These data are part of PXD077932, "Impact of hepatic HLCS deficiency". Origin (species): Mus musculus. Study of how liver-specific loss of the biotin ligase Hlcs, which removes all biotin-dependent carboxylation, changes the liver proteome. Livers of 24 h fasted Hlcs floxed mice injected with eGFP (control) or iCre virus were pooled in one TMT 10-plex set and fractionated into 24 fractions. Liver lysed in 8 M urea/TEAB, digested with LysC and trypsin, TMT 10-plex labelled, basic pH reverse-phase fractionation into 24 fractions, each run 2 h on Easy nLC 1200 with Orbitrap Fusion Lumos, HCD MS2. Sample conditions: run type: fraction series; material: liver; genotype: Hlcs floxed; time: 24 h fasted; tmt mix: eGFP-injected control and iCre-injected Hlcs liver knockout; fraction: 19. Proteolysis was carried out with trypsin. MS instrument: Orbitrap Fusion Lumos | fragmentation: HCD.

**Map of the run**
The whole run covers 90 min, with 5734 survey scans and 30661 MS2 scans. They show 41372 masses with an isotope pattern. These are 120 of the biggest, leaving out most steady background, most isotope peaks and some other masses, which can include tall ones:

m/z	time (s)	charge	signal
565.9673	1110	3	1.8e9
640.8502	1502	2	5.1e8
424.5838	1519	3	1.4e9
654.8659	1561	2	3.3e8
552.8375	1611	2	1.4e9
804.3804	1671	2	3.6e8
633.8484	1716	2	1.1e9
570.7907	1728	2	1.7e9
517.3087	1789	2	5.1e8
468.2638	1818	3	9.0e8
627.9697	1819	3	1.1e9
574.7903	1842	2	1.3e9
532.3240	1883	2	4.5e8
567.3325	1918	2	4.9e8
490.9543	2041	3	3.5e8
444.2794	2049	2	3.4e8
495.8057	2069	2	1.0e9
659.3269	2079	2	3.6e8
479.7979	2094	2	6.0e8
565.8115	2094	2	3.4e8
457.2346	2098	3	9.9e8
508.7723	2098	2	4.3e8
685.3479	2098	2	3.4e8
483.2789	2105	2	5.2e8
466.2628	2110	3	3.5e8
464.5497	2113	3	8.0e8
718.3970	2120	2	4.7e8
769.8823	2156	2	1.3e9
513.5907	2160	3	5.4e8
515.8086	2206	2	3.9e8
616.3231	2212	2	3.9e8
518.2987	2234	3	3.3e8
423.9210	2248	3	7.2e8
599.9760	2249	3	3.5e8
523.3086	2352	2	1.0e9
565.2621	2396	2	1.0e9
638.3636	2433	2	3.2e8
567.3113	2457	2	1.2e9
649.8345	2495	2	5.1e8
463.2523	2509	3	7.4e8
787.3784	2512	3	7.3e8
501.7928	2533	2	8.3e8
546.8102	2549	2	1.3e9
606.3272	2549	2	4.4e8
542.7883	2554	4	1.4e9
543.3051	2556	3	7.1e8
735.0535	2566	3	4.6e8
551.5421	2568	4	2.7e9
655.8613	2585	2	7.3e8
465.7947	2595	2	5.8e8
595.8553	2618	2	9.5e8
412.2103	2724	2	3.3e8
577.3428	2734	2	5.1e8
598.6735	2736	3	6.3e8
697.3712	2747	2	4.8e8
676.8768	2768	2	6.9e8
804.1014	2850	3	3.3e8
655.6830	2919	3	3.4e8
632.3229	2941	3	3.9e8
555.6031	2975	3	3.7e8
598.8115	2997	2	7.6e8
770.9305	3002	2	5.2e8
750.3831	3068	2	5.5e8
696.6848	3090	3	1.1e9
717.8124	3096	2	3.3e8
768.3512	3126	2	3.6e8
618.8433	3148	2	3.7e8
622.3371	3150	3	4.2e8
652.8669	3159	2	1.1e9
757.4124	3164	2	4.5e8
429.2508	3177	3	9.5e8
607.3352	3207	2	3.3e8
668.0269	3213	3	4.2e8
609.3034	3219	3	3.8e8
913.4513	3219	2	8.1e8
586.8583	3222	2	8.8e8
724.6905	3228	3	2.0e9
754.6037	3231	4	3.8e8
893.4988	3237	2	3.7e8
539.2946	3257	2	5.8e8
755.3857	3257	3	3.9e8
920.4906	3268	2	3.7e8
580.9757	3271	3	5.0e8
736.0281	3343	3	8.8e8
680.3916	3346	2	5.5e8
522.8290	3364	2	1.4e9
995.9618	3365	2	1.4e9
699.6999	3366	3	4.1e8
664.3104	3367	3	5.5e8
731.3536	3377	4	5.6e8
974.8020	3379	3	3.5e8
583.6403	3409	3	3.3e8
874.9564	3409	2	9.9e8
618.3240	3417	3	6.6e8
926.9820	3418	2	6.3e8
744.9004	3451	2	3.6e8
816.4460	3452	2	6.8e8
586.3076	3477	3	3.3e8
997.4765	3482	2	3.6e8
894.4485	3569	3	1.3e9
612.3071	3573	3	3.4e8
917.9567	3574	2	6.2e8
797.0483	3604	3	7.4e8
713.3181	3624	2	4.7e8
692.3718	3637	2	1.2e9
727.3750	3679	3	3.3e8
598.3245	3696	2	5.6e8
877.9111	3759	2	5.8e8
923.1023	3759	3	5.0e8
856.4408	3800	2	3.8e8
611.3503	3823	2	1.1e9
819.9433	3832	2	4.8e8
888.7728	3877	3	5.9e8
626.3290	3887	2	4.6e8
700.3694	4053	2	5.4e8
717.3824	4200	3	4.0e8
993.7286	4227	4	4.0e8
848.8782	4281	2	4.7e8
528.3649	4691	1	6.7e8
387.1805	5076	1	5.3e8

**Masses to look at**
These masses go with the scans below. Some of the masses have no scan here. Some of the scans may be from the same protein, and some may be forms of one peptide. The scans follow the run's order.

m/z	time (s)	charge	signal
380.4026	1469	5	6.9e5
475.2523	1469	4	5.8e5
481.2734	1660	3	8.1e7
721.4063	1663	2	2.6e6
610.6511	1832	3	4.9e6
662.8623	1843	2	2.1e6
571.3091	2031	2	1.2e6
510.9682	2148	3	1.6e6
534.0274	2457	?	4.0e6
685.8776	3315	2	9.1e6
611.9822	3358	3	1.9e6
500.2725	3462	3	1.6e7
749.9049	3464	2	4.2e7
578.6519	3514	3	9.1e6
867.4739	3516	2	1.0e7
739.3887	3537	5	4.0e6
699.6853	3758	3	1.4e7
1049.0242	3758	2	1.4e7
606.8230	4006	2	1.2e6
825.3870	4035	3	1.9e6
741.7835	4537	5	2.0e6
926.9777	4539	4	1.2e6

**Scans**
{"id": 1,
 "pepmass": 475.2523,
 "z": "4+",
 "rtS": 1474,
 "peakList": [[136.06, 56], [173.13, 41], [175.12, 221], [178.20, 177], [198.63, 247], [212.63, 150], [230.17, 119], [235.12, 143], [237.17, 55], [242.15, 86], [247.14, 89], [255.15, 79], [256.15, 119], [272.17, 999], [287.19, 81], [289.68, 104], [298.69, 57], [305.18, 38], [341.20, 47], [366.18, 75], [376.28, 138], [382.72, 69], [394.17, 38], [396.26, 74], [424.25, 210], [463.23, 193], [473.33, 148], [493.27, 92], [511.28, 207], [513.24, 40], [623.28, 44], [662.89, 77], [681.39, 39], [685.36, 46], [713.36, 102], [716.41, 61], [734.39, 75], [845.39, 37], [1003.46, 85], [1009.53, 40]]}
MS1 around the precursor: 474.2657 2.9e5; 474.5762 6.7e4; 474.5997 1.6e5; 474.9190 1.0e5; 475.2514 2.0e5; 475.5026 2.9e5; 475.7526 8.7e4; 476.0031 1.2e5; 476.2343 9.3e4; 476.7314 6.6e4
Rank 1: [TMT6plex]-GHSLGTASSHPHIDPR
How sure: 90%
Fragment ions: 175.12 y1; 212.63 b2++; 230.17 tag ion; 235.12 internal-HP; 247.14 b3-H2O++; 255.15 y2-NH3; 256.15 b3++; 272.17 y2; 287.19 b1; 341.20 b5++; 366.18 internal-HID; 382.72 b6-H2O++; 396.26 a2; 424.25 b2; 463.23 internal-PHID; 493.27 b3-H2O; 511.28 b3; 681.39 b5; 734.39 y6; 1009.53 b9-H2O

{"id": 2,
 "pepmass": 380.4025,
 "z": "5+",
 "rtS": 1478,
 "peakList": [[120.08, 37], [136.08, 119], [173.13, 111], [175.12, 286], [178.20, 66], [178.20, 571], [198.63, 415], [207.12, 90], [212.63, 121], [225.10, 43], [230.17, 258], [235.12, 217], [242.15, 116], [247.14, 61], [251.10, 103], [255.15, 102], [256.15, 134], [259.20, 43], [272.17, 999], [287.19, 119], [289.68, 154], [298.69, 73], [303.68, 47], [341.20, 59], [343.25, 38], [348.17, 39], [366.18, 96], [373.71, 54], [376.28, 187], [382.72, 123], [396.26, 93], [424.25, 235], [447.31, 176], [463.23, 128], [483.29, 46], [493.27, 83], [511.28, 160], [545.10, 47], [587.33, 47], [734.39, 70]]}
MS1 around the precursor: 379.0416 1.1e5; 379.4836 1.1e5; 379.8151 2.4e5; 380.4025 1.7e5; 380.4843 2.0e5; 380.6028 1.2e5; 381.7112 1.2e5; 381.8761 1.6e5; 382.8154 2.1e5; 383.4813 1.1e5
Same neutral mass as scan 1, at another charge and at about the same time. Shared peaks include scan 1's b2, b2++, b3, b3++, b5++, y1, y2 and y6.
Rank 1: [TMT6plex]-GHSLGTASSHPHIDPR
How sure: 90%
Fragment ions: 175.12 y1; 207.12 internal-HP-CO; 212.63 b2++; 225.10 internal-HS; 230.17 tag ion; 235.12 internal-HP; 247.14 b3-H2O++; 255.15 y2-NH3; 256.15 b3++; 259.20 a1; 272.17 y2; 287.19 b1; 303.68 b4-H2O++; 341.20 b5++; 366.18 internal-HID; 382.72 b6-H2O++; 396.26 a2; 424.25 b2; 463.23 internal-PHID; 483.29 a3; 493.27 b3-H2O; 511.28 b3; 734.39 y6

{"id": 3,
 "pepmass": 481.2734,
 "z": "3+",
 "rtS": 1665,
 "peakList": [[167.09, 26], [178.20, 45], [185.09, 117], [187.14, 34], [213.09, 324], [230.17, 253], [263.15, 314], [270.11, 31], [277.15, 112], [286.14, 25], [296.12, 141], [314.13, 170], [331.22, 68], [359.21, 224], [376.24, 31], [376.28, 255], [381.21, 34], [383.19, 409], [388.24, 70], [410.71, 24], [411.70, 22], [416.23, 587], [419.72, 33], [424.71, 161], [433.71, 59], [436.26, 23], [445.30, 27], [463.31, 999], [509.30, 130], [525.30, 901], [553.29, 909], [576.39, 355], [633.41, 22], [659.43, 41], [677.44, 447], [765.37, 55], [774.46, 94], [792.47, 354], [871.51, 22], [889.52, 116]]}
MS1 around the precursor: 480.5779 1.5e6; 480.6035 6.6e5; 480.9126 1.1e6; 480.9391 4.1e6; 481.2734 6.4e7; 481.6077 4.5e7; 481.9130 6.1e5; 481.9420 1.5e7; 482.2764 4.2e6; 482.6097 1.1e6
Rank 1: [TMT6plex]-EGHPDTLSK[TMT6plex]
How sure: 99%
Fragment ions: 185.09 internal-PD-CO; 213.09 internal-PD; 230.17 tag ion; 277.15 b3++; 296.12 internal-PDT-H2O; 314.13 internal-PDT; 331.22 a1; 359.21 b1; 376.28 y1; 383.19 b5++; 388.24 a2; 416.23 b2; 424.71 b6-H2O++; 433.71 b6++; 436.26 y6-H2O++; 445.30 y2-H2O; 463.31 y2; 525.30 a3; 553.29 b3; 576.39 y3; 659.43 y4-H2O; 677.44 y4; 765.37 b5; 774.46 y5-H2O; 792.47 y5; 871.51 y6-H2O; 889.52 y6

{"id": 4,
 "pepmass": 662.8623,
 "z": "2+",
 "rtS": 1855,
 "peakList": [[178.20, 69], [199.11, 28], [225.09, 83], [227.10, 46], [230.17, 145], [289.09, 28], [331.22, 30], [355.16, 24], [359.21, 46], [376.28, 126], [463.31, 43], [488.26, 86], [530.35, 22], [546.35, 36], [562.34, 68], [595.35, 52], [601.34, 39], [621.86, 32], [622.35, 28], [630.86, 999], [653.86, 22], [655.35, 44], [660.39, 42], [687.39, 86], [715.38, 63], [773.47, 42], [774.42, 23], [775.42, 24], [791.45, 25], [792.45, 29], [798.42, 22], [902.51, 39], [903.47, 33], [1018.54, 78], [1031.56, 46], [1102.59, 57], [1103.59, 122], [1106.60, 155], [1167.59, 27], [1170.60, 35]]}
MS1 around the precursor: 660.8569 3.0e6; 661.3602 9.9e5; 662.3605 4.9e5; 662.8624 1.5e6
Rank 1: [TMT6plex]-EELNM[Oxidation]SK[TMT6plex]
How sure: 90%
Fragment ions: 230.17 tag ion; 331.22 a1; 359.21 b1; 376.28 y1; 463.31 y2; 488.26 b2; 546.35 y3-CH4SO; 601.34 b3; 630.86 prec-CH4SO++; 653.86 prec-H2O++; 660.39 y4-CH4SO; 687.39 a4; 715.38 b4; 773.47 y5-CH4SO; 798.42 b5-CH4SO; 902.51 y6-CH4SO

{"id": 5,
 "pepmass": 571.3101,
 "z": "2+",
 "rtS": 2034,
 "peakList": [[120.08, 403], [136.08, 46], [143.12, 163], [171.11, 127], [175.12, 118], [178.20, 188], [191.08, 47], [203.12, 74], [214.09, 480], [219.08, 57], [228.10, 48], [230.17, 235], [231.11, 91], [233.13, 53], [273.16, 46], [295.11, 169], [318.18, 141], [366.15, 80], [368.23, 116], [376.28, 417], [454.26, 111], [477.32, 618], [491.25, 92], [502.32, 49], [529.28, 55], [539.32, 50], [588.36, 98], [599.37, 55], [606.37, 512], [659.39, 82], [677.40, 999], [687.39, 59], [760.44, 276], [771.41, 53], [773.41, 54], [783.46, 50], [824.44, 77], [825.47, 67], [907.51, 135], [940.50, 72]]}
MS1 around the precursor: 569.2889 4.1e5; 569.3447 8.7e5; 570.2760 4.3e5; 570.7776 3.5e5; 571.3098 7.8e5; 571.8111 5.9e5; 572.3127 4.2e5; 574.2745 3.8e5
Rank 1: AVFM[Oxidation]AETK[TMT6plex]
How sure: 99%
Fragment ions: 120.08 Imm-F; 143.12 a2; 171.11 b2; 191.08 internal-M[Oxidation]A-CO; 219.08 internal-M[Oxidation]A; 230.17 tag ion; 295.11 internal-FM[Oxidation]; 318.18 b3; 366.15 internal-FM[Oxidation]A; 376.28 y1; 477.32 y2; 588.36 y3-H2O; 606.37 y3; 659.39 y4-H2O; 677.40 y4; 760.44 y5-CH4SO; 824.44 y5; 907.51 y6-CH4SO

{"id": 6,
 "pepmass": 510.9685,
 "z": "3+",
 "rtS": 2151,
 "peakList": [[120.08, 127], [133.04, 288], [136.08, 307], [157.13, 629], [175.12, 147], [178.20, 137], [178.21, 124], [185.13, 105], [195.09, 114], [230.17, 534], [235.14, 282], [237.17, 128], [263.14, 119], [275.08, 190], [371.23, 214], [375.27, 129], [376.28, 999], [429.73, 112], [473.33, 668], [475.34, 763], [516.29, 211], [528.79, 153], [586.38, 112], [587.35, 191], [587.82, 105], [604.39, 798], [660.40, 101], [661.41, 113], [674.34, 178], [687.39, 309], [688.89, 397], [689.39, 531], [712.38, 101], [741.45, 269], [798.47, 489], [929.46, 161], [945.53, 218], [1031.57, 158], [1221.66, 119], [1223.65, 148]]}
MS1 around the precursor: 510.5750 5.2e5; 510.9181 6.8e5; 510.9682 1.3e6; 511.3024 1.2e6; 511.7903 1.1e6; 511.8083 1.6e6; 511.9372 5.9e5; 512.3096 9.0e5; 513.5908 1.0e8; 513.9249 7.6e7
Rank 1: [TMT6plex]-EVRDESLPK[TMT6plex]
How sure: 90%
Fragment ions: 230.17 tag ion; 237.17 y2++; 376.28 y1; 429.73 b5++; 473.33 y2; 528.79 y7-NH3++; 586.38 a3; 712.38 b4-NH3

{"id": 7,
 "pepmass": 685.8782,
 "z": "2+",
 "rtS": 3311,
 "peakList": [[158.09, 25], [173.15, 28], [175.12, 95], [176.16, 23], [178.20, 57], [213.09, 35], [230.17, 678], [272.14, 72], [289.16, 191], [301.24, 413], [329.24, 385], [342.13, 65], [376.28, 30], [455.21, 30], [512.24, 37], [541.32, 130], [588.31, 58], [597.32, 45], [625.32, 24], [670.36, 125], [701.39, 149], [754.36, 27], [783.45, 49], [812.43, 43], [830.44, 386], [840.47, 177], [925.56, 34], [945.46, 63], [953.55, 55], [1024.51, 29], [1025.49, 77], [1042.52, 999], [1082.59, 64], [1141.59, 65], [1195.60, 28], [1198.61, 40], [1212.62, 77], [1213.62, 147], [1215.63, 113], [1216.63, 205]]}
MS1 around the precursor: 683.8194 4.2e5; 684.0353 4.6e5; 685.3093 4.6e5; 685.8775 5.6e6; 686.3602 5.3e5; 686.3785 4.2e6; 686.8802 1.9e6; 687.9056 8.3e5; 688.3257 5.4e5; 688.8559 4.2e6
Rank 1: [TMT6plex]-VPDELGLENR
How sure: 99%
Fragment ions: 158.09 y1-NH3; 175.12 y1; 213.09 internal-PD; 230.17 tag ion; 272.14 y2-NH3; 289.16 y2; 301.24 a1; 329.24 b1; 342.13 internal-PDE; 455.21 internal-PDEL; 512.24 internal-PDELG; 541.32 b3; 588.31 y5; 625.32 internal-PDELGL; 670.36 b4; 701.39 y6; 783.45 b5; 812.43 y7-H2O; 830.44 y7; 840.47 b6; 925.56 a7; 945.46 y8; 953.55 b7; 1024.51 y9-H2O; 1025.49 y9-NH3; 1042.52 y9; 1082.59 b8

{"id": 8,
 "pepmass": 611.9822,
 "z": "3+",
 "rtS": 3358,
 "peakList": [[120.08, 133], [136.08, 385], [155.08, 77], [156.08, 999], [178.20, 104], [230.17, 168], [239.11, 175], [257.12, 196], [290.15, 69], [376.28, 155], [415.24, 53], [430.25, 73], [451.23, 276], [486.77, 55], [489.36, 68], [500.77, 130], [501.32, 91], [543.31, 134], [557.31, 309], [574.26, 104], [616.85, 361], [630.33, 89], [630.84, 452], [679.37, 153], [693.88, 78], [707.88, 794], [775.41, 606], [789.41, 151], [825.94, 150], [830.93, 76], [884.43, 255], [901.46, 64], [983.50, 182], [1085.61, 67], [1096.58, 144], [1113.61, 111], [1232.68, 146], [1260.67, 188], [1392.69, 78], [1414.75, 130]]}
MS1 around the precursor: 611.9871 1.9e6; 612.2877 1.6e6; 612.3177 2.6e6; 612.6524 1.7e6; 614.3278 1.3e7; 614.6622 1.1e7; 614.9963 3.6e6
Rank 1: [TMT6plex]-AEAERDVLFPGYTH
How sure: 99%
Fragment ions: 120.08 Imm-F; 136.08 Imm-Y; 155.08 internal-PG; 156.08 y1; 230.17 tag ion; 239.11 y2-H2O; 257.12 y2; 430.25 b2; 451.23 b6++; 500.77 b7++; 557.31 b8++; 574.26 y5; 630.33 b4; 630.84 b9++; 679.37 b10++; 707.88 b11++; 789.41 b12++; 830.93 b13-H2O++; 884.43 b6-NH3; 901.46 b6; 983.50 b7-NH3; 1085.61 a8; 1096.58 b8-NH3; 1113.61 b8; 1232.68 a9; 1260.67 b9; 1414.75 b11

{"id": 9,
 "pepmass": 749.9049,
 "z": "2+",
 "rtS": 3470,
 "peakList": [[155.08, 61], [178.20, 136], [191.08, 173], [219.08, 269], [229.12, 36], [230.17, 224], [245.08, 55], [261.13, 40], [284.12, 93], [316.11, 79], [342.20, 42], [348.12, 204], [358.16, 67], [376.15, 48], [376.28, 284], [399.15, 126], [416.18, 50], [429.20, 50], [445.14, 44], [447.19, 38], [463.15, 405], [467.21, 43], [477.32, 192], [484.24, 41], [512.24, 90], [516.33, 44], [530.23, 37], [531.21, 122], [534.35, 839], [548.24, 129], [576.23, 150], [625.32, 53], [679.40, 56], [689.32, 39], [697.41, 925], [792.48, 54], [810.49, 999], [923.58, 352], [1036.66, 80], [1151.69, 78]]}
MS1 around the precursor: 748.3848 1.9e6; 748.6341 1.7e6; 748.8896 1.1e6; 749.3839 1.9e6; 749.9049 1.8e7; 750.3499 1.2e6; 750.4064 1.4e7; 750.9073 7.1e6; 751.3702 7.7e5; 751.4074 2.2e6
Rank 1: M[Oxidation]AEDLILYGTK[TMT6plex]
How sure: 99%
Fragment ions: 155.08 b2-CH4SO; 191.08 a2; 219.08 b2; 229.12 internal-DL; 230.17 tag ion; 245.08 internal-ED; 284.12 b3-CH4SO; 316.11 internal-AED; 342.20 internal-DLI; 348.12 b3; 358.16 internal-EDL; 376.28 y1; 399.15 b4-CH4SO; 429.20 internal-AEDL; 445.14 b4-H2O; 463.15 b4; 477.32 y2; 512.24 b5-CH4SO; 516.33 y3-H2O; 534.35 y3; 548.24 a5; 576.23 b5; 625.32 b6-CH4SO; 679.40 y4-H2O; 689.32 b6; 697.41 y4; 792.48 y5-H2O; 810.49 y5; 923.58 y6; 1036.66 y7; 1151.69 y8

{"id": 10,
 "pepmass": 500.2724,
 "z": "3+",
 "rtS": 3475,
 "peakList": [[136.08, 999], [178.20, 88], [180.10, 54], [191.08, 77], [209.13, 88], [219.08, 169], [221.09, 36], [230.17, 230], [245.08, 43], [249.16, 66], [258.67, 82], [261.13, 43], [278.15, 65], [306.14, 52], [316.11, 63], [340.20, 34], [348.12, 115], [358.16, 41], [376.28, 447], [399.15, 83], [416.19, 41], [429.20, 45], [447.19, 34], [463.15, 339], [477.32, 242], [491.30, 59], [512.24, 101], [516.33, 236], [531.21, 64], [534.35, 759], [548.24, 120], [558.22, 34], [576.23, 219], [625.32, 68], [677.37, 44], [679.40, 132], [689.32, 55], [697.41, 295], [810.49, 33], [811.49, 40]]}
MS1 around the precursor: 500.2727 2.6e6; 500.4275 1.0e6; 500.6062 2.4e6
The same neutral mass as scan 9, at another charge and at about the same time. The peaks in common include scan 9's b4, b5, b6, y1, y2, y3, y4 and y5.
Rank 1: M[Oxidation]AEDLILYGTK[TMT6plex]
How sure: 99%
Fragment ions: 136.08 Imm-Y; 191.08 a2; 219.08 b2; 221.09 internal-YG; 230.17 tag ion; 245.08 internal-ED; 258.67 y3-H2O++; 316.11 internal-AED; 340.20 y4-H2O++; 348.12 b3; 358.16 internal-EDL; 376.28 y1; 399.15 b4-CH4SO; 429.20 internal-AEDL; 463.15 b4; 477.32 y2; 512.24 b5-CH4SO; 516.33 y3-H2O; 534.35 y3; 548.24 a5; 558.22 b5-H2O; 576.23 b5; 625.32 b6-CH4SO; 679.40 y4-H2O; 689.32 b6; 697.41 y4; 810.49 y5

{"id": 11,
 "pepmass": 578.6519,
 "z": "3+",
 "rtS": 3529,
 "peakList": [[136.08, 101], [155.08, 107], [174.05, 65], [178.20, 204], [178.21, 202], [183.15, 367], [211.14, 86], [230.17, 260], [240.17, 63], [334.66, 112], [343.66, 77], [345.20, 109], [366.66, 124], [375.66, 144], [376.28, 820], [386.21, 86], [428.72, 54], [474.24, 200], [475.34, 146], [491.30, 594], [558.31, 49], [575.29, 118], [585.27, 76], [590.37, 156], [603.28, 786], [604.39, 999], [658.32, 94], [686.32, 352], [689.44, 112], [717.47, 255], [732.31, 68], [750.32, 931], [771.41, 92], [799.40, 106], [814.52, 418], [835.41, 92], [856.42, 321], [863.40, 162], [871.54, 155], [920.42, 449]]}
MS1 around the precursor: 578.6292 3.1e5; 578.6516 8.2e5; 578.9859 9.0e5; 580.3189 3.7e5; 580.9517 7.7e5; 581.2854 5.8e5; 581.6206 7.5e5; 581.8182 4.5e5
Rank 1: [TMT6plex]-DEEM[Oxidation]IGPILDK[TMT6plex]
How sure: 99%
Fragment ions: 155.08 internal-GP; 183.15 internal-PI-CO; 211.14 internal-PI; 230.17 tag ion; 345.20 b1; 376.28 y1; 474.24 b2; 491.30 y2; 575.29 a3; 585.27 b3-H2O; 603.28 b3; 604.39 y3; 686.32 b4-CH4SO; 717.47 y4; 732.31 b4-H2O; 750.32 b4; 799.40 b5-CH4SO; 814.52 y5; 835.41 a5; 856.42 b6-CH4SO; 863.40 b5; 871.54 y6; 920.42 b6

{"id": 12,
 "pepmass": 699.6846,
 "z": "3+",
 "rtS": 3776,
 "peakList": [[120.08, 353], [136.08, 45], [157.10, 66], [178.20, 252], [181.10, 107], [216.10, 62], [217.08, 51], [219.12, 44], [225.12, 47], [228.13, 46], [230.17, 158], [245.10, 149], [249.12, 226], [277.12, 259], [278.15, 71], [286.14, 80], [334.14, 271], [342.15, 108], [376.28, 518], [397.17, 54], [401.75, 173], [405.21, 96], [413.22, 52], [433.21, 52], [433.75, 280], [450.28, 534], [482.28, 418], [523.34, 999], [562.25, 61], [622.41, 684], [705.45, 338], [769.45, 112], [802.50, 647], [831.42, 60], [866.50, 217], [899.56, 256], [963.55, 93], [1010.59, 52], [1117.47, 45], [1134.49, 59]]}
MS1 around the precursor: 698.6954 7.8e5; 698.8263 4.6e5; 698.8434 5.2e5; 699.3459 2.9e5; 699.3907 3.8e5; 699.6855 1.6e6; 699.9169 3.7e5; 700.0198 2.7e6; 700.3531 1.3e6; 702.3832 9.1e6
Rank 1: FEGVELNTDEPPM[Oxidation]VFK[TMT6plex]
How sure: 99%
Fragment ions: 120.08 Imm-F; 157.10 internal-GV; 216.10 internal-NT; 217.08 internal-TD; 228.13 internal-LN; 230.17 tag ion; 245.10 internal-PM[Oxidation]; 249.12 a2; 277.12 b2; 286.14 internal-EGV; 334.14 b3; 342.15 internal-PPM[Oxidation]; 376.28 y1; 401.75 y5-CH4SO++; 405.21 a4; 433.21 b4; 433.75 y5++; 450.28 y6-CH4SO++; 482.28 y6++; 523.34 y2; 562.25 b5; 622.41 y3; 705.45 y4-CH4SO; 769.45 y4; 802.50 y5-CH4SO; 866.50 y5; 899.56 y6-CH4SO; 963.55 y6; 1117.47 b10-NH3; 1134.49 b10

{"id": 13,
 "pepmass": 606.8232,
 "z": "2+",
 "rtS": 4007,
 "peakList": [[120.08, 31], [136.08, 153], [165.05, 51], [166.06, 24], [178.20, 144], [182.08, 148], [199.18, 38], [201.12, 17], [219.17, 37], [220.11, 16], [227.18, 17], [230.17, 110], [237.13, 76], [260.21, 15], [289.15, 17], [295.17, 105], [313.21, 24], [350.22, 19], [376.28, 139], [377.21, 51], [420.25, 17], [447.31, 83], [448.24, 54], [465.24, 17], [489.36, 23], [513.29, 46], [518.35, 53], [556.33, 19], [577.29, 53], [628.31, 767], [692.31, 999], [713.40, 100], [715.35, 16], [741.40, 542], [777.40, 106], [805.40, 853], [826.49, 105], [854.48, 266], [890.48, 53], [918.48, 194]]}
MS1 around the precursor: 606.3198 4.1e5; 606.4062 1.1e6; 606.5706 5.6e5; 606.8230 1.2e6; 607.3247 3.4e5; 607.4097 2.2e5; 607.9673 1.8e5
Rank 1: [TMT6plex]-M[Oxidation]AEDLILY
How sure: 99%
Fragment ions: 136.08 Imm-Y; 182.08 y1; 199.18 internal-LI-CO; 227.18 internal-LI; 230.17 tag ion; 295.17 y2; 377.21 b1; 420.25 a2; 448.24 b2; 513.29 b3-CH4SO; 577.29 b3; 628.31 b4-CH4SO; 692.31 b4; 741.40 b5-CH4SO; 777.40 a5; 805.40 b5; 854.48 b6-CH4SO; 890.48 a6; 918.48 b6

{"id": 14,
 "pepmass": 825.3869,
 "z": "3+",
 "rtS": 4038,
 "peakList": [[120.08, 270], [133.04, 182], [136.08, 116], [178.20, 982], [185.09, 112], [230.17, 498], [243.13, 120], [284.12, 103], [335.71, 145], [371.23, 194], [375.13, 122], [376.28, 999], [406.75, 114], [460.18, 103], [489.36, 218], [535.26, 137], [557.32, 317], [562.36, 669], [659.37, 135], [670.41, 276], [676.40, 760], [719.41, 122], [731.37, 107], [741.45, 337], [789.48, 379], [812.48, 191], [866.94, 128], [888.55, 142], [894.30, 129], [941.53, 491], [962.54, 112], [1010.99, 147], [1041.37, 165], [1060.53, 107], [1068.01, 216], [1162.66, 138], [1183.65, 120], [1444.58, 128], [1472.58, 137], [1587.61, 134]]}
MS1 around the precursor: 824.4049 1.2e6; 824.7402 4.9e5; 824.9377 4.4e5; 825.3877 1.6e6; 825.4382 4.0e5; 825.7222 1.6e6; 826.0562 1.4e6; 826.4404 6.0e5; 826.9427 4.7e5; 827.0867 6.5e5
Rank 1: [TMT6plex]-AQQLAAELEVEM[Oxidation]MADM[Oxidation]YNR
How sure: 35%
Could also be: [TMT6plex]-AQQLAAELEVEMM[Oxidation]ADM[Oxidation]YNR (confidence 30%); [TMT6plex]-AQQLAAELEVEM[Oxidation]M[Oxidation]ADMYNR (confidence 25%)
Fragment ions (top candidate): 136.08 Imm-Y; 230.17 tag ion; 535.26 y4-CH4SO; 557.32 b3; 670.41 b4; 741.45 b5; 812.48 b6; 941.53 b7; 1183.65 b9

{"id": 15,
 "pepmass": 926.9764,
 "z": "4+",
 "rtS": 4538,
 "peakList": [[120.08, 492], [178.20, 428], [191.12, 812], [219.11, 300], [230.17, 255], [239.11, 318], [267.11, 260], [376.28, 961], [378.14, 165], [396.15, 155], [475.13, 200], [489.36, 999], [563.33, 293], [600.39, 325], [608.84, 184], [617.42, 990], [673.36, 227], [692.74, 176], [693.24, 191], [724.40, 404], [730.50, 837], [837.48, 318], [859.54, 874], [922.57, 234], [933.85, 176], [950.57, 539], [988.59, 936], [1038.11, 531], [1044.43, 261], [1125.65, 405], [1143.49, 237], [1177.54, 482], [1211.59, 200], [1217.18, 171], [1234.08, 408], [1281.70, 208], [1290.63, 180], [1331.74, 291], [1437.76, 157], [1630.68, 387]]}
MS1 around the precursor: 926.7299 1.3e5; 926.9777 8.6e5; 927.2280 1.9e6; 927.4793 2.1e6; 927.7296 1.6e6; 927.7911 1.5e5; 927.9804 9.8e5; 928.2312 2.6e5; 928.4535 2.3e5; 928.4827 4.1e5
Rank 1: AFEDDDITHVEGSVDPIRDIEIIHEELQLK[TMT6plex]
How sure: 99%
Fragment ions: 120.08 Imm-F; 191.12 a2; 219.11 b2; 230.17 tag ion; 239.11 internal-TH; 267.11 internal-HE; 376.28 y1; 378.14 internal-HEE-H2O; 396.15 internal-HEE; 475.13 internal-EDDD; 489.36 y2; 563.33 y7++; 600.39 y3-NH3; 617.42 y3; 693.24 b6; 724.40 internal-PIRDIE; 730.50 y4; 859.54 y5; 988.59 y6; 1038.11 y15++; 1044.43 b9; 1125.65 y7; 1143.49 b10; 1177.54 b21++; 1217.18 y19++; 1234.08 b22++; 1281.70 y20++; 1290.63 b23++; 1630.68 b15

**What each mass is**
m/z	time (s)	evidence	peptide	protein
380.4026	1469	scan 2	[TMT6plex]-GHSLGTASSHPHIDPR	Vcpip1
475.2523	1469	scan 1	[TMT6plex]-GHSLGTASSHPHIDPR	Vcpip1
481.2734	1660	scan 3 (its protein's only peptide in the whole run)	[TMT6plex]-EGHPDTLSK[TMT6plex]	S100a9 (rests on one peptide)
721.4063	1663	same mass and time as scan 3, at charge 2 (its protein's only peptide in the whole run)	[TMT6plex]-EGHPDTLSK[TMT6plex]	S100a9 (rests on one peptide)
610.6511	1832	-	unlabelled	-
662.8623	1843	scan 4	[TMT6plex]-EELNM[Oxidation]SK[TMT6plex]	Vcpip1
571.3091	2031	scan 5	AVFM[Oxidation]AETK[TMT6plex]	Asl
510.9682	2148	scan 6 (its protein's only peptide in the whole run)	[TMT6plex]-EVRDESLPK[TMT6plex]	Fnbp4 (rests on one peptide)
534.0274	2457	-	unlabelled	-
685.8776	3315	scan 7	[TMT6plex]-VPDELGLENR	Larp4
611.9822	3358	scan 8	[TMT6plex]-AEAERDVLFPGYTH	Asl
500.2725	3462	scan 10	M[Oxidation]AEDLILYGTK[TMT6plex]	Asl
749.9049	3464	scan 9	M[Oxidation]AEDLILYGTK[TMT6plex]	Asl
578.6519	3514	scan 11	[TMT6plex]-DEEM[Oxidation]IGPILDK[TMT6plex]	Ola1
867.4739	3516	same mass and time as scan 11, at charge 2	[TMT6plex]-DEEM[Oxidation]IGPILDK[TMT6plex]	Ola1
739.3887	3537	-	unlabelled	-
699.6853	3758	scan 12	FEGVELNTDEPPM[Oxidation]VFK[TMT6plex]	Usp14
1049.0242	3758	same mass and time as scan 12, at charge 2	FEGVELNTDEPPM[Oxidation]VFK[TMT6plex]	Usp14
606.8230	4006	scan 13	[TMT6plex]-M[Oxidation]AEDLILY	Asl
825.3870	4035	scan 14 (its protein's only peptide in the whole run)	[TMT6plex]-AQQLAAELEVEM[Oxidation]MADM[Oxidation]YNR (site uncertain)	Timm10 (rests on one peptide)
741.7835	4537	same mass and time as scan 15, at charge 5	AFEDDDITHVEGSVDPIRDIEIIHEELQLK[TMT6plex]	Ola1
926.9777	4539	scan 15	AFEDDDITHVEGSVDPIRDIEIIHEELQLK[TMT6plex]	Ola1

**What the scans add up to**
- Scans 1, 2 and 4: 2 peptides of Deubiquitinating protein VCPIP1 (Vcpip1, Q8CDG3). These scans cover residues 704-710 and 1028-1043 of its 1220 residues.
- Scans 5, 8, 9, 10 and 13: 4 peptides of Argininosuccinate lyase (Asl, Q91YI0). These scans cover residues 147-160, 256-266 and 394-401 of its 464 residues.
- Scans 11 and 15: 2 peptides of Obg-like ATPase 1 (Ola1, Q9CZ30). These scans cover residues 126-166 of its 396 residues.